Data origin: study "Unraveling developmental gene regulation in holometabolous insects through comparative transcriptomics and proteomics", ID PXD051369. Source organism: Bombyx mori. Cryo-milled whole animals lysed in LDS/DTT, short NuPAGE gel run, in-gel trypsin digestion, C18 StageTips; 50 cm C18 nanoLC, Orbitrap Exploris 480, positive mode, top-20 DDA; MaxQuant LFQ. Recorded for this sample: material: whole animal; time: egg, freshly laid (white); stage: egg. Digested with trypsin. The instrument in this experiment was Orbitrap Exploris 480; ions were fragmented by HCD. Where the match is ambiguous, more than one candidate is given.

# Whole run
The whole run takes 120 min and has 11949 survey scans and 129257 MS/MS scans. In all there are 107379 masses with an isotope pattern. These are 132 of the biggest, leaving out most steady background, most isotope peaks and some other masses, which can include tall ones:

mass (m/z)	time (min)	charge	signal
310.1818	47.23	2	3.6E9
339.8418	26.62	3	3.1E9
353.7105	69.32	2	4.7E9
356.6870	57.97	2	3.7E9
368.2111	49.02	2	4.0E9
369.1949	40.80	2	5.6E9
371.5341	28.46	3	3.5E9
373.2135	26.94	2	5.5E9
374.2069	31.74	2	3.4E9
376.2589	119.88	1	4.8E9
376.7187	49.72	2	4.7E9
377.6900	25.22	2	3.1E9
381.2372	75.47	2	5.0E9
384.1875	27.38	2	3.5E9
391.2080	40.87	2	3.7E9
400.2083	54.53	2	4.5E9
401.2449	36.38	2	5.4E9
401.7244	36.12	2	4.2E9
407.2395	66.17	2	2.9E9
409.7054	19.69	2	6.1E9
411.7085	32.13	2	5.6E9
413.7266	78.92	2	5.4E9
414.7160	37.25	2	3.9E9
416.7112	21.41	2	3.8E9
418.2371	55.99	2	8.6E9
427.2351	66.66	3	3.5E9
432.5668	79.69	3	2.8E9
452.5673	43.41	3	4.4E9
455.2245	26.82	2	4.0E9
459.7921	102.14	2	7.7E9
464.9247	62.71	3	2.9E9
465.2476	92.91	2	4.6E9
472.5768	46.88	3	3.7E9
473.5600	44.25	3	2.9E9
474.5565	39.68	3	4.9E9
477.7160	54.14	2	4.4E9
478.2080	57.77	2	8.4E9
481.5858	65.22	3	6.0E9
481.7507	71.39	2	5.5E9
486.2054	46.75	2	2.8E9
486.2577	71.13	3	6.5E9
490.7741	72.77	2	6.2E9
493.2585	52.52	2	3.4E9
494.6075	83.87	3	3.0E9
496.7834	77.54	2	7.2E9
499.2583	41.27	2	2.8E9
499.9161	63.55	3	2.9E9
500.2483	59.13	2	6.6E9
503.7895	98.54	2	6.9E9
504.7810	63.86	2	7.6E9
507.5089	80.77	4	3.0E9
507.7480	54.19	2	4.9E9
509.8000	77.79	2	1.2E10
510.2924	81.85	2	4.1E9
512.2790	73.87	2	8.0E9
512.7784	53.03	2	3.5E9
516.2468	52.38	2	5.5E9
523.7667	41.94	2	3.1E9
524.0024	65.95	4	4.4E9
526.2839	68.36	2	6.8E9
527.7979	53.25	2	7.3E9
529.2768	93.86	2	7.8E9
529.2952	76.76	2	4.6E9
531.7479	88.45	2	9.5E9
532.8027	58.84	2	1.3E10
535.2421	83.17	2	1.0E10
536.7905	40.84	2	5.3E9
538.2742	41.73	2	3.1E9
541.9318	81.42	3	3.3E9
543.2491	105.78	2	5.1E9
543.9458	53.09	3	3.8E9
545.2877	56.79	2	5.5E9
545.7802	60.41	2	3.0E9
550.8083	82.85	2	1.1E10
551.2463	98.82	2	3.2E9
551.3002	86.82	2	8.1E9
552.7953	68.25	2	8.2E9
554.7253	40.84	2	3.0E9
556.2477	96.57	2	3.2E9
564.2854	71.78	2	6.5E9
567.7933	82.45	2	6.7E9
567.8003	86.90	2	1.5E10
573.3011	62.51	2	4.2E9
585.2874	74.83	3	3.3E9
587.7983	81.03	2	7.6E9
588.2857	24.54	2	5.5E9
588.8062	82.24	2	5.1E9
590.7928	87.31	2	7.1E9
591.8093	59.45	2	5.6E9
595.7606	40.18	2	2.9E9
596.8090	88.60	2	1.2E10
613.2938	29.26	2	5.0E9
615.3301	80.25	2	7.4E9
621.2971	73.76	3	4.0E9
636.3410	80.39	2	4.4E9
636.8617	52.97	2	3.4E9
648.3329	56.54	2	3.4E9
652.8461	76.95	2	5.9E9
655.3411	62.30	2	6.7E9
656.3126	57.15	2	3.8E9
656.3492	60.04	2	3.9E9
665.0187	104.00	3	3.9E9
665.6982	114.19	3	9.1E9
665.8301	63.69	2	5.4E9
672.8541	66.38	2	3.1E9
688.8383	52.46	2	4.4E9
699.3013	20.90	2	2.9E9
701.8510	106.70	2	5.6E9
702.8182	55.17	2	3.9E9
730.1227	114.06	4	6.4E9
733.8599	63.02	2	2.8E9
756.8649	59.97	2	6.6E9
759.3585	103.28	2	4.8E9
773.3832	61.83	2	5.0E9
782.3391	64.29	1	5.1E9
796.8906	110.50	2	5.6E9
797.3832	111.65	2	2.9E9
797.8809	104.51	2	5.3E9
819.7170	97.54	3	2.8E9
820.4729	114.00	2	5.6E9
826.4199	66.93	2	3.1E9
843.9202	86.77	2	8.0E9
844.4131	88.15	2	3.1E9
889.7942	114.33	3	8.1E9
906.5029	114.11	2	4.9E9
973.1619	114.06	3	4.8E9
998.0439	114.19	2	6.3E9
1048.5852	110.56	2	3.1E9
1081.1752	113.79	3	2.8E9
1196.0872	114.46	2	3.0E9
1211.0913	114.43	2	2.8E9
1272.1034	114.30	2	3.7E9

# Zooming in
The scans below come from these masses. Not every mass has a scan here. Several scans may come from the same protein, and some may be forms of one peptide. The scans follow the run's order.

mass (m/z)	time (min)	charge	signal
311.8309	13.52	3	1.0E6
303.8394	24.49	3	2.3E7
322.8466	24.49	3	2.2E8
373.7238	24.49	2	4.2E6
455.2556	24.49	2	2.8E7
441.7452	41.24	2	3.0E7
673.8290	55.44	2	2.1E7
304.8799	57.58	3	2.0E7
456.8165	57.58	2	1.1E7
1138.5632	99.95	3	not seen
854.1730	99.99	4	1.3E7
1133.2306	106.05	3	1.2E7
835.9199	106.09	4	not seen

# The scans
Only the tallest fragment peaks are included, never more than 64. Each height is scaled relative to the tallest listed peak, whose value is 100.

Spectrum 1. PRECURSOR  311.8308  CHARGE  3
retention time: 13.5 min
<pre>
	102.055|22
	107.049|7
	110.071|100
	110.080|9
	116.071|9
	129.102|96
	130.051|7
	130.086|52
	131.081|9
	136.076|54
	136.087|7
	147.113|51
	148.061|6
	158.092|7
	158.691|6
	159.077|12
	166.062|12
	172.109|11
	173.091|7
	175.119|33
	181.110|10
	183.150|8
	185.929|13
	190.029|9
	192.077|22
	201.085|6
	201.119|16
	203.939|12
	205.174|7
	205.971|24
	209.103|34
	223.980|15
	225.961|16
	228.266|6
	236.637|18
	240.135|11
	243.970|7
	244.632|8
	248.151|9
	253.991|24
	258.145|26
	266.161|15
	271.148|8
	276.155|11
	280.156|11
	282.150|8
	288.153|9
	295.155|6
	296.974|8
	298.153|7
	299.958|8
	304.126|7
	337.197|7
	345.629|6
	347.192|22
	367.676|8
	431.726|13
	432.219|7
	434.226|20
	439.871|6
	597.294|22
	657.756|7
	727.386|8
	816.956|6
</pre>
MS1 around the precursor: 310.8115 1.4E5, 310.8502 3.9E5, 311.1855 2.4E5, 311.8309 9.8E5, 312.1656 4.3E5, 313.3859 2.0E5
Labelled peaks: imm E at 102.055 | imm H at 110.071 | y1-H2O at 129.102 | y1-NH3 at 130.086 | internal SA-CO at 131.081 | imm Y at 136.076 | y1 at 147.113 | internal SA at 159.077 | a2 at 181.110 | b2 at 209.103 | y2-H2O at 258.145 | internal HK at 266.161 | y2 at 276.155 | y7+++ at 288.153 | b3 at 337.197 | y3 at 347.192 | y7++ at 431.726 | y4 at 434.226 | y5 at 597.294
Proposed peptide: AHKYSAEK, 99%
Protein: Vitellogenin (VG, Q27309)

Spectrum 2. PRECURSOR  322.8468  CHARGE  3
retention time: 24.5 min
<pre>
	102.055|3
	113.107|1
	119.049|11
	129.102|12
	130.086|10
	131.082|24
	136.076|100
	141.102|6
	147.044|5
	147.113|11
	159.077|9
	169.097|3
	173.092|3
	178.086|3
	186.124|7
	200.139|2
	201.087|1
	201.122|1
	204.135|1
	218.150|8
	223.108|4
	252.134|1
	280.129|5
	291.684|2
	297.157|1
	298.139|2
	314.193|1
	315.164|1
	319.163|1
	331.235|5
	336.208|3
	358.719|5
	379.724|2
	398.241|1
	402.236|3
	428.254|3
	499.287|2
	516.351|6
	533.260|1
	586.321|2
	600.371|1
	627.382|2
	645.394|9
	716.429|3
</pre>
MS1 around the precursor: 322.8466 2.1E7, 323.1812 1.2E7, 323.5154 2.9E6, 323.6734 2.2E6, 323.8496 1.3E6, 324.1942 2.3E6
Labelled peaks: imm E at 102.055 | y1-H2O at 129.102 | y1-NH3 at 130.086 | internal SA-CO at 131.082 | imm Y at 136.076 | y1 at 147.113 | internal SA at 159.077 | internal AE-CO at 173.092 | y2-H2O at 200.139 | internal AE at 201.087 | y2-NH3 at 201.122 | y2 at 218.150 | a2 at 223.108 | internal EK(+57.02)-H2O at 297.157 | y5-H2O++ at 314.193 | internal EK(+57.02) at 315.164 | y3 at 331.235 | y6++ at 358.719 | y7++ at 402.236 | internal EK(+57.02)I at 428.254 | internal AEK(+57.02)I at 499.287 | y4 at 516.351 | y5-H2O at 627.382 | y5 at 645.394 | y6 at 716.429
Proposed peptide: YSAEK(+57.02)IAK, 75%; alternatively other, 25%
Protein: Vitellogenin (VG, Q27309), if the peptide is right

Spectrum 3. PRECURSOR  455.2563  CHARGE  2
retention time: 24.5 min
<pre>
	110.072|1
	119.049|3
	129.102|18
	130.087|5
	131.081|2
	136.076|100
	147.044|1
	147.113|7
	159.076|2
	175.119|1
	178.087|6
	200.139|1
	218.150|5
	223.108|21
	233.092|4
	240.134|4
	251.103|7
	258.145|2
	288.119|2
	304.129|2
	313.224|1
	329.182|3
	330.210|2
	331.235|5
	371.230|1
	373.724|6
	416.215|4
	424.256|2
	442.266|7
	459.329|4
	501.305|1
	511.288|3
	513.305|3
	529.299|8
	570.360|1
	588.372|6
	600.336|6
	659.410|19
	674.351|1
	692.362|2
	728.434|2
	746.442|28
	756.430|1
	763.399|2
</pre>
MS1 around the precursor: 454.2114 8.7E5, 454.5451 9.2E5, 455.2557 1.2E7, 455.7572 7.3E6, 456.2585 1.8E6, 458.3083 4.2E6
Labelled peaks: y1-H2O at 129.102 | y1-NH3 at 130.087 | internal SA-CO at 131.081 | imm Y at 136.076 | y1 at 147.113 | internal SA at 159.076 | y2-H2O at 200.139 | y2 at 218.150 | a2 at 223.108 | b2-H2O at 233.092 | internal EK-H2O at 240.134 | b2 at 251.103 | internal EK at 258.145 | internal SAE at 288.119 | b3-H2O at 304.129 | y3-H2O at 313.224 | internal AEK at 329.182 | y6++ at 330.210 | y3 at 331.235 | internal EKI at 371.230 | y7++ at 373.724 | internal SAEK at 416.215 | internal AEKI at 442.266 | y4 at 459.329 | y5-H2O at 570.360 | y5 at 588.372 | y6 at 659.410 | b6-H2O at 674.351 | b6 at 692.362 | y7-H2O at 728.434 | y7 at 746.442 | b7 at 763.399
Proposed peptide: YSAEKIAK, 99%
Protein: Vitellogenin (VG, Q27309)

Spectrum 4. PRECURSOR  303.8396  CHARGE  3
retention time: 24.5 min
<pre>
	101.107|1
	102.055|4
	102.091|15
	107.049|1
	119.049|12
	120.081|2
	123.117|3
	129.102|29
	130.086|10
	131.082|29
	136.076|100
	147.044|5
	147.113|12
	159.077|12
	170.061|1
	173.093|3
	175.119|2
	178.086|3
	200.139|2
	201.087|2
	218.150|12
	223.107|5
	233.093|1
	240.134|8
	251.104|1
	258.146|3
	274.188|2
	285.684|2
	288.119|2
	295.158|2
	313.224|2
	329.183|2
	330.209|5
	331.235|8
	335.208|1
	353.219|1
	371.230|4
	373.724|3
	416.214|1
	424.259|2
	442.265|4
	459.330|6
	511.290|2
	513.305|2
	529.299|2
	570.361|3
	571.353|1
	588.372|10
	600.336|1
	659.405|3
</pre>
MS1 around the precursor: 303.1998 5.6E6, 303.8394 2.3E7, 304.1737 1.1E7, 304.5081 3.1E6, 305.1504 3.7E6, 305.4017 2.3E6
Same neutral mass as scan 3, at another charge and at about the same time. Recurring here: scan 3's y1, y2, y3, y4, y5, y6, y6++ and y7++.
Labelled peaks: imm K at 101.107 | imm E at 102.055 | y1-H2O at 129.102 | y1-NH3 at 130.086 | internal SA-CO at 131.082 | imm Y at 136.076 | y1 at 147.113 | internal SA at 159.077 | internal AE-CO at 173.093 | y2-H2O at 200.139 | internal AE at 201.087 | y2 at 218.150 | a2 at 223.107 | b2-H2O at 233.093 | internal EK-H2O at 240.134 | b2 at 251.104 | internal EK at 258.146 | y5-H2O++ at 285.684 | internal SAE at 288.119 | y3-H2O at 313.224 | internal AEK at 329.183 | y6++ at 330.209 | y3 at 331.235 | internal EKI-H2O at 353.219 | internal EKI at 371.230 | y7++ at 373.724 | internal SAEK at 416.214 | internal AEKI at 442.265 | y4 at 459.330 | y5-H2O at 570.361 | y5 at 588.372 | y6 at 659.405
Proposed peptide: YSAEKIAK, 99%
Protein: Vitellogenin (VG, Q27309)

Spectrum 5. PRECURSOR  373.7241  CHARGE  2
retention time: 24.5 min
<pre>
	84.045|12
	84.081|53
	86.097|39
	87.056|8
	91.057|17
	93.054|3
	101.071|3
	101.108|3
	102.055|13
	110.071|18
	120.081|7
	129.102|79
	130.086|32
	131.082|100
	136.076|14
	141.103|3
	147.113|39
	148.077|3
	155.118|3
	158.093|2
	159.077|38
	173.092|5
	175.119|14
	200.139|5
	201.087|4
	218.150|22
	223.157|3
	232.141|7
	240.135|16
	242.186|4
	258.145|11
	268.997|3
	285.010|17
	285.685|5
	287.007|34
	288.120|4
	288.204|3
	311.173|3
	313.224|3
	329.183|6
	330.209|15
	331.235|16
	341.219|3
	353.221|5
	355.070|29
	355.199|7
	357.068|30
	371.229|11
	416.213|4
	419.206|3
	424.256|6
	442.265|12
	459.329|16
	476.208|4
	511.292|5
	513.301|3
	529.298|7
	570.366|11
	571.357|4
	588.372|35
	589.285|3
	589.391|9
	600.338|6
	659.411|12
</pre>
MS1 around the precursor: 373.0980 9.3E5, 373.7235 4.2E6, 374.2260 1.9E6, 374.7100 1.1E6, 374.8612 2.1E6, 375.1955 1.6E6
Against scan 4, the neutral mass is about 163.06 Da lighter. The two peak together, so the shorter may have broken off the longer in the ion source. Shared peaks include that scan's y1, y2, y3, y4, y5, y6 and y6++.
Labelled peaks: imm E-H2O at 84.045 | imm K-NH3 at 84.081 | imm L/I at 86.097 | imm K at 101.108 | imm E at 102.055 | y1-H2O at 129.102 | y1-NH3 at 130.086 | a2 at 131.082 | y1 at 147.113 | b2 at 159.077 | internal AE-CO at 173.092 | y2-H2O at 200.139 | internal AE at 201.087 | y2 at 218.150 | internal EK-H2O at 240.135 | internal KI at 242.186 | internal EK at 258.145 | y5-H2O++ at 285.685 | b3 at 288.120 | internal AEK-H2O at 311.173 | y3-H2O at 313.224 | internal AEK at 329.183 | y6++ at 330.209 | y3 at 331.235 | internal EKI-H2O at 353.221 | internal EKI at 371.229 | b4 at 416.213 | internal AEKI at 442.265 | y4 at 459.329 | b5-H2O at 511.292 | b5 at 529.298 | y5-H2O at 570.366 | y5 at 588.372 | b6 at 600.338 | y6 at 659.411
Proposed peptide: SAEKIAK, 99%
Protein: Vitellogenin (VG, Q27309)

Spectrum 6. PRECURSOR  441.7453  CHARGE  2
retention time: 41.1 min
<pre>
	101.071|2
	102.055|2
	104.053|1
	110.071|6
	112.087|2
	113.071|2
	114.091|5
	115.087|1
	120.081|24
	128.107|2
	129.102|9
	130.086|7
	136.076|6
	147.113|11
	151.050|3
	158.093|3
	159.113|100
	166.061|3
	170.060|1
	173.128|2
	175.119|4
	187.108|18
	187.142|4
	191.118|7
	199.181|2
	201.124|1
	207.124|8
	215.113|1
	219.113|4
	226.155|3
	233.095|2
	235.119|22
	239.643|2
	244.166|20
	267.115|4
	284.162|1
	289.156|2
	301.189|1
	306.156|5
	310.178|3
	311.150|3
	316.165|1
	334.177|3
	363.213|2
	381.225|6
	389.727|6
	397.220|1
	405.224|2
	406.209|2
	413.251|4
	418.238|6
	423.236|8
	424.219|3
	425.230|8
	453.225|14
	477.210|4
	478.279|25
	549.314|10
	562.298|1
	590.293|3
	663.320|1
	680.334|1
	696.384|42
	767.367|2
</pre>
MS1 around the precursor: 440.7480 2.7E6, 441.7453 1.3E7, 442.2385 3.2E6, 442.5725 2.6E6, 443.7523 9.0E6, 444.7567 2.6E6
Labelled peaks: imm H at 110.071 | imm F at 120.081 | y1-H2O at 129.102 | y1-NH3 at 130.086 | y1 at 147.113 | a2 at 159.113 | b2 at 187.108 | internal FA-CO at 191.118 | internal PH-CO at 207.124 | internal FA at 219.113 | y2-H2O at 226.155 | internal PH at 235.119 | y4++ at 239.643 | y2 at 244.166 | internal APH at 306.156 | b3-H2O at 316.165 | b3 at 334.177 | y3-H2O at 363.213 | y3 at 381.225 | internal FAPH at 453.225 | y4 at 478.279 | y5 at 549.314 | y6 at 696.384
Proposed peptide: SVFAPHPK, 99%
Protein: Vitellogenin (VG, Q27309)

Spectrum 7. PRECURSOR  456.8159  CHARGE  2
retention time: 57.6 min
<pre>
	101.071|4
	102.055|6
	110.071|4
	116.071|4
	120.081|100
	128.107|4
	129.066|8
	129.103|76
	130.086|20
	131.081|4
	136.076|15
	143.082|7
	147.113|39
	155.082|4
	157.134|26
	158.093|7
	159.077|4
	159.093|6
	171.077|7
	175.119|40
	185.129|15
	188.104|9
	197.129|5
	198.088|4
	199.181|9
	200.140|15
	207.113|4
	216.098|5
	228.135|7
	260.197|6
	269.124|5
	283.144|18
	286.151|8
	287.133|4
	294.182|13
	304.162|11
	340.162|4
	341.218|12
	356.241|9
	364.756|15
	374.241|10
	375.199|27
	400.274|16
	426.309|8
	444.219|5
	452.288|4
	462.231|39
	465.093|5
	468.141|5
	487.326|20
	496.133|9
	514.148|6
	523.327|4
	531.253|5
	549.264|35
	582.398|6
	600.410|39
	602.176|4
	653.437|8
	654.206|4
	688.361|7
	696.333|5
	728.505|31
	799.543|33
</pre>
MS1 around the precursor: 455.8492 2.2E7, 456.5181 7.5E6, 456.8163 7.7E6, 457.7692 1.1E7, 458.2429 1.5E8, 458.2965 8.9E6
Labelled peaks: y1-H2O at 129.103 | y1-NH3 at 130.086 | y1 at 147.113 | a2 at 157.134 | b2 at 185.129 | y2 at 260.197 | internal LLN at 341.218 | y6-NH3++ at 356.241 | y6++ at 364.756 | y3 at 374.241 | y7++ at 400.274 | b4 at 426.309 | y4 at 487.326 | y5 at 600.410 | b6 at 653.437 | y6 at 728.505 | y7 at 799.543
Proposed peptide: IAKLLNIK, 99%
Protein: Vitellogenin (VG, Q27309)

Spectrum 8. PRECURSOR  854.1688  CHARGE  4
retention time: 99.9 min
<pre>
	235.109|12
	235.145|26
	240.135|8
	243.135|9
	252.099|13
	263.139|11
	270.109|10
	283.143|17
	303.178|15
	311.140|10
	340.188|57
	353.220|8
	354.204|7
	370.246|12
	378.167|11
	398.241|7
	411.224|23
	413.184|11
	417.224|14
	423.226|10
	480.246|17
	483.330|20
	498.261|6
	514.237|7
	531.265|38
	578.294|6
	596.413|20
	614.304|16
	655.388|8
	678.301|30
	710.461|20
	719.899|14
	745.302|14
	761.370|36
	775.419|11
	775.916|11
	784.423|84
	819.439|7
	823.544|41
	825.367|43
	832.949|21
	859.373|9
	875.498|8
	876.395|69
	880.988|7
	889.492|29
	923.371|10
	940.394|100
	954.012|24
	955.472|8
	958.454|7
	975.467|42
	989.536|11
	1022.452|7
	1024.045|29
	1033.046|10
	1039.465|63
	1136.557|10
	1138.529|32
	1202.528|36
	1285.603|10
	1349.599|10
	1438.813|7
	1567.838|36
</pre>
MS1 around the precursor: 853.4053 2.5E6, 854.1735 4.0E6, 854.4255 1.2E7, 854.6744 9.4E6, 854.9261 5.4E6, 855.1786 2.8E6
Labelled peaks: internal SF at 235.109 | internal YV-CO at 235.145 | internal LE at 243.135 | internal YV at 263.139 | internal FY-CO at 283.143 | y2 at 303.178 | internal FY at 311.140 | internal EPL at 340.188 | b3-NH3 at 353.220 | b3 at 370.246 | internal YVD at 378.167 | internal PLEA at 411.224 | y6++ at 413.184 | y3 at 417.224 | b4 at 483.330 | internal PLEAS at 498.261 | y4-NH3 at 514.237 | y4 at 531.265 | b5 at 596.413 | y5-CH4SO at 614.304 | y5 at 678.301 | b6 at 710.461 | b12++ at 719.899 | y6-CH4SO at 761.370 | b13-H2O++ at 775.419 | b13-NH3++ at 775.916 | b13++ at 784.423 | b7 at 823.544 | y6 at 825.367 | b14++ at 832.949 | y7-CH4SO at 876.395 | b15++ at 889.492 | y7-NH3 at 923.371 | y7 at 940.394 | b16++ at 954.012 | y8-CH4SO at 975.467 | b17++ at 989.536 | b18-H2O++ at 1024.045 | b18++ at 1033.046 | y8 at 1039.465 | y9-CH4SO at 1138.529 | y9 at 1202.528 | y10-CH4SO at 1285.603 | y10 at 1349.599 | b13 at 1567.838
Proposed peptide: IAK(+57.02)LLNIKNDEEEPLEASFYVDFM(+15.99)NNQR, 50%; alternatively (+57.02)-IAKLLNIKNDEEEPLEASFYVDFM(+15.99)NNQR, 20%; alternatively other, 30%
Positional isomers that this scan does not fully resolve.
Protein: Vitellogenin (VG, Q27309), if the peptide is right

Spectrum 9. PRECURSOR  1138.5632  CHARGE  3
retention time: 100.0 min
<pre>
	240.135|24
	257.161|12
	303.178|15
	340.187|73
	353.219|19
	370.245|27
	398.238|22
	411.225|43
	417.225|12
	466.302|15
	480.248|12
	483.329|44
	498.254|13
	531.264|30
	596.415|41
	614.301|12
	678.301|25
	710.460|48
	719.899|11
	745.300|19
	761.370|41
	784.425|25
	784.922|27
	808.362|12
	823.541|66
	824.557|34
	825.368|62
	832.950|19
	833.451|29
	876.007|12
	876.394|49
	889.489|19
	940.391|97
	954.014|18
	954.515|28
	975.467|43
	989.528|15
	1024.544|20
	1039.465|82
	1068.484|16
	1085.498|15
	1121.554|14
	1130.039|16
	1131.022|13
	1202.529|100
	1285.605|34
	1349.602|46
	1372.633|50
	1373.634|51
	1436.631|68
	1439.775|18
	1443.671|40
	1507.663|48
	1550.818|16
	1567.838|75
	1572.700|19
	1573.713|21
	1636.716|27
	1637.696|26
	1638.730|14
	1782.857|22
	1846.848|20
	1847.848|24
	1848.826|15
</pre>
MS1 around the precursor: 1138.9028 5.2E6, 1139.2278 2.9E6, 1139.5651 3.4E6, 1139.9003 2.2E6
Labelled peaks: y2 at 303.178 | internal EPL at 340.187 | b3-NH3 at 353.219 | b3 at 370.245 | internal PLEA at 411.225 | y3 at 417.225 | b4-NH3 at 466.302 | b4 at 483.329 | internal PLEAS at 498.254 | y4 at 531.264 | b5 at 596.415 | y5-CH4SO at 614.301 | y5 at 678.301 | b6 at 710.460 | b12++ at 719.899 | y6-CH4SO at 761.370 | b13++ at 784.425 | b13++ iso1 at 784.922 | b7 at 823.541 | y6 at 825.368 | b14++ at 832.950 | b14++ iso1 at 833.451 | y7-CH4SO at 876.394 | b15++ at 889.489 | y7 at 940.391 | b16++ at 954.014 | b16++ iso1 at 954.515 | y8-CH4SO at 975.467 | b17++ at 989.528 | b18-NH3++ at 1024.544 | y8 at 1039.465 | y9 at 1202.529 | y10-CH4SO at 1285.605 | y10 at 1349.602 | y11-CH4SO at 1372.633 | y11-CH4SO iso1 at 1373.634 | y11 at 1436.631 | y12-CH4SO at 1443.671 | y12 at 1507.663 | b13-NH3 at 1550.818 | b13 at 1567.838 | y13 at 1636.716 | y15-CH4SO at 1782.857 | y15 at 1846.848 | y15 iso1 at 1847.848
Proposed peptide: (+57.02)-IAKLLNIKNDEEEPLEASFYVDFM(+15.99)NNQR, 60%; alternatively IAK(+57.02)LLNIKNDEEEPLEASFYVDFM(+15.99)NNQR, 15%; alternatively other, 25%
Positional isomers that this scan does not fully resolve.
Protein: Vitellogenin (VG, Q27309), if the peptide is right

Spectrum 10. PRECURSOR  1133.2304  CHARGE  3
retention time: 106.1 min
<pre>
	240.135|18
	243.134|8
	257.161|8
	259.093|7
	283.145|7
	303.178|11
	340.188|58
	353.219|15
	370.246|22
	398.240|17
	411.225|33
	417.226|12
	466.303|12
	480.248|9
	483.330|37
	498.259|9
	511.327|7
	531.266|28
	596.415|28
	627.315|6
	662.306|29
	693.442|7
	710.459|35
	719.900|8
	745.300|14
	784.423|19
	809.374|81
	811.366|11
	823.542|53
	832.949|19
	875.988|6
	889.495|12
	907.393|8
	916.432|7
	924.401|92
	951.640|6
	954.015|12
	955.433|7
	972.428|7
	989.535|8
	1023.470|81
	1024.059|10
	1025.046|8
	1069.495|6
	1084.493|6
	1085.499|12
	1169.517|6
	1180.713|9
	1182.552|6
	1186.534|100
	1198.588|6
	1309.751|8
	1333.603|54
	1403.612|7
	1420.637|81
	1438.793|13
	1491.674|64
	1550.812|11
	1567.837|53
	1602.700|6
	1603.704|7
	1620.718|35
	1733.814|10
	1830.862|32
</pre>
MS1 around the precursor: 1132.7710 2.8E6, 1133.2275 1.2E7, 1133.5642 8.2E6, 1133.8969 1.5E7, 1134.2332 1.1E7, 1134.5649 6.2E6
Labelled peaks: internal LE at 243.134 | internal EE at 259.093 | y2 at 303.178 | internal EPL at 340.188 | b3-NH3 at 353.219 | b3 at 370.246 | internal PLEA at 411.225 | y3 at 417.226 | b4-NH3 at 466.303 | b4 at 483.330 | internal PLEAS at 498.259 | y4 at 531.266 | b5 at 596.415 | y5 at 662.306 | b6 at 710.459 | b12++ at 719.900 | b13++ at 784.423 | y6 at 809.374 | b7 at 823.542 | b14++ at 832.949 | b15++ at 889.495 | y7 at 924.401 | b8 at 951.640 | b16++ at 954.015 | b17++ at 989.535 | y8 at 1023.470 | y9-NH3 at 1169.517 | b10 at 1180.713 | y9 at 1186.534 | b11 at 1309.751 | y10 at 1333.603 | y11-NH3 at 1403.612 | y11 at 1420.637 | b12 at 1438.793 | y12 at 1491.674 | b13-NH3 at 1550.812 | b13 at 1567.837 | y13-H2O at 1602.700 | y13-NH3 at 1603.704 | y13 at 1620.718 | y14 at 1733.814 | y15 at 1830.862
Proposed peptide: (+57.02)-IAKLLNIKNDEEEPLEASFYVDFMNNQR, 50%; alternatively IAK(+57.02)LLNIKNDEEEPLEASFYVDFMNNQR, 25%; alternatively other, 25%
Positional isomers that this scan does not fully resolve.
Protein: Vitellogenin (VG, Q27309), if the peptide is right

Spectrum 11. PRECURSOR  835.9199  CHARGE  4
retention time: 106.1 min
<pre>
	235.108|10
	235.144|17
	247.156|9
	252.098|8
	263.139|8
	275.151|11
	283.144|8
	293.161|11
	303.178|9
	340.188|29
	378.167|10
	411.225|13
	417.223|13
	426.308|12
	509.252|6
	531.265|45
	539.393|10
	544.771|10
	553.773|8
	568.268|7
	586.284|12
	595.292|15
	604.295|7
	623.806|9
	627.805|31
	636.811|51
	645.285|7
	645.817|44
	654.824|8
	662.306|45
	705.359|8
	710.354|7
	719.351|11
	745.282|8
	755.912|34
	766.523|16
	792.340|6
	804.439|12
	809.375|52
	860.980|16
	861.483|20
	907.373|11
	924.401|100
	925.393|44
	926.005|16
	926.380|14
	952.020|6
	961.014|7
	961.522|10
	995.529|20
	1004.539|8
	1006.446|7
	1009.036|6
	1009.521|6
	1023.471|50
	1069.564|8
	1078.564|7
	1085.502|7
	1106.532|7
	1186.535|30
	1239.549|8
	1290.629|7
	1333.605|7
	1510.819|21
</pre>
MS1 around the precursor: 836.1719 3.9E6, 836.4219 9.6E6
Labelled peaks: internal SF at 235.108 | internal YV-CO at 235.144 | internal YV at 263.139 | y2 at 303.178 | internal EPL at 340.188 | internal YVD at 378.167 | internal PLEA at 411.225 | y3 at 417.223 | b4 at 426.308 | y4 at 531.265 | b5 at 539.393 | y5-NH3 at 645.285 | y5 at 662.306 | b13++ at 755.912 | b7 at 766.523 | b14++ at 804.439 | y6 at 809.375 | b15++ at 860.980 | b15++ iso1 at 861.483 | y7-NH3 at 907.373 | y7 at 924.401 | b17-H2O++ at 952.020 | b17++ at 961.014 | b17++ iso1 at 961.522 | b18-H2O++ at 995.529 | b18++ at 1004.539 | y8-NH3 at 1006.446 | y8 at 1023.471 | b19-NH3++ at 1069.564 | y9 at 1186.535 | y10 at 1333.605 | b13 at 1510.819
Proposed peptide: IAKLLNIKNDEEEPLEASFYVDFMNNQR, 99%
Protein: Vitellogenin (VG, Q27309)

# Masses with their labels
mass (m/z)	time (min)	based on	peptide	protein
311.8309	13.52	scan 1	AHKYSAEK	VG
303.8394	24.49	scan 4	YSAEKIAK	VG
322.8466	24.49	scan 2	YSAEK(+57.02)IAK (uncertain)	VG, if the peptide is right
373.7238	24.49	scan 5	SAEKIAK	VG
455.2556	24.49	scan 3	YSAEKIAK	VG
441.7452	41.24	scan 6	SVFAPHPK	VG
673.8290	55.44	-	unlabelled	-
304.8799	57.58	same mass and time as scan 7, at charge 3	IAKLLNIK	VG
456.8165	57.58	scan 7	IAKLLNIK	VG
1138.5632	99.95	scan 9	(+57.02)-IAKLLNIKNDEEEPLEASFYVDFM(+15.99)NNQR (uncertain)	VG, if the peptide is right
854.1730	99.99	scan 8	IAK(+57.02)LLNIKNDEEEPLEASFYVDFM(+15.99)NNQR (uncertain)	VG, if the peptide is right
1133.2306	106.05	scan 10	(+57.02)-IAKLLNIKNDEEEPLEASFYVDFMNNQR (uncertain)	VG, if the peptide is right
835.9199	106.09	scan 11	IAKLLNIKNDEEEPLEASFYVDFMNNQR	VG

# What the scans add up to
- Scans 1, 3, 4, 5, 6, 7 and 11: 6 peptides of Vitellogenin (VG, Q27309). These scans cover residues 845-852 and 856-891 of its 1782 residues. Scans 2, 8, 9 and 10 may belong here too.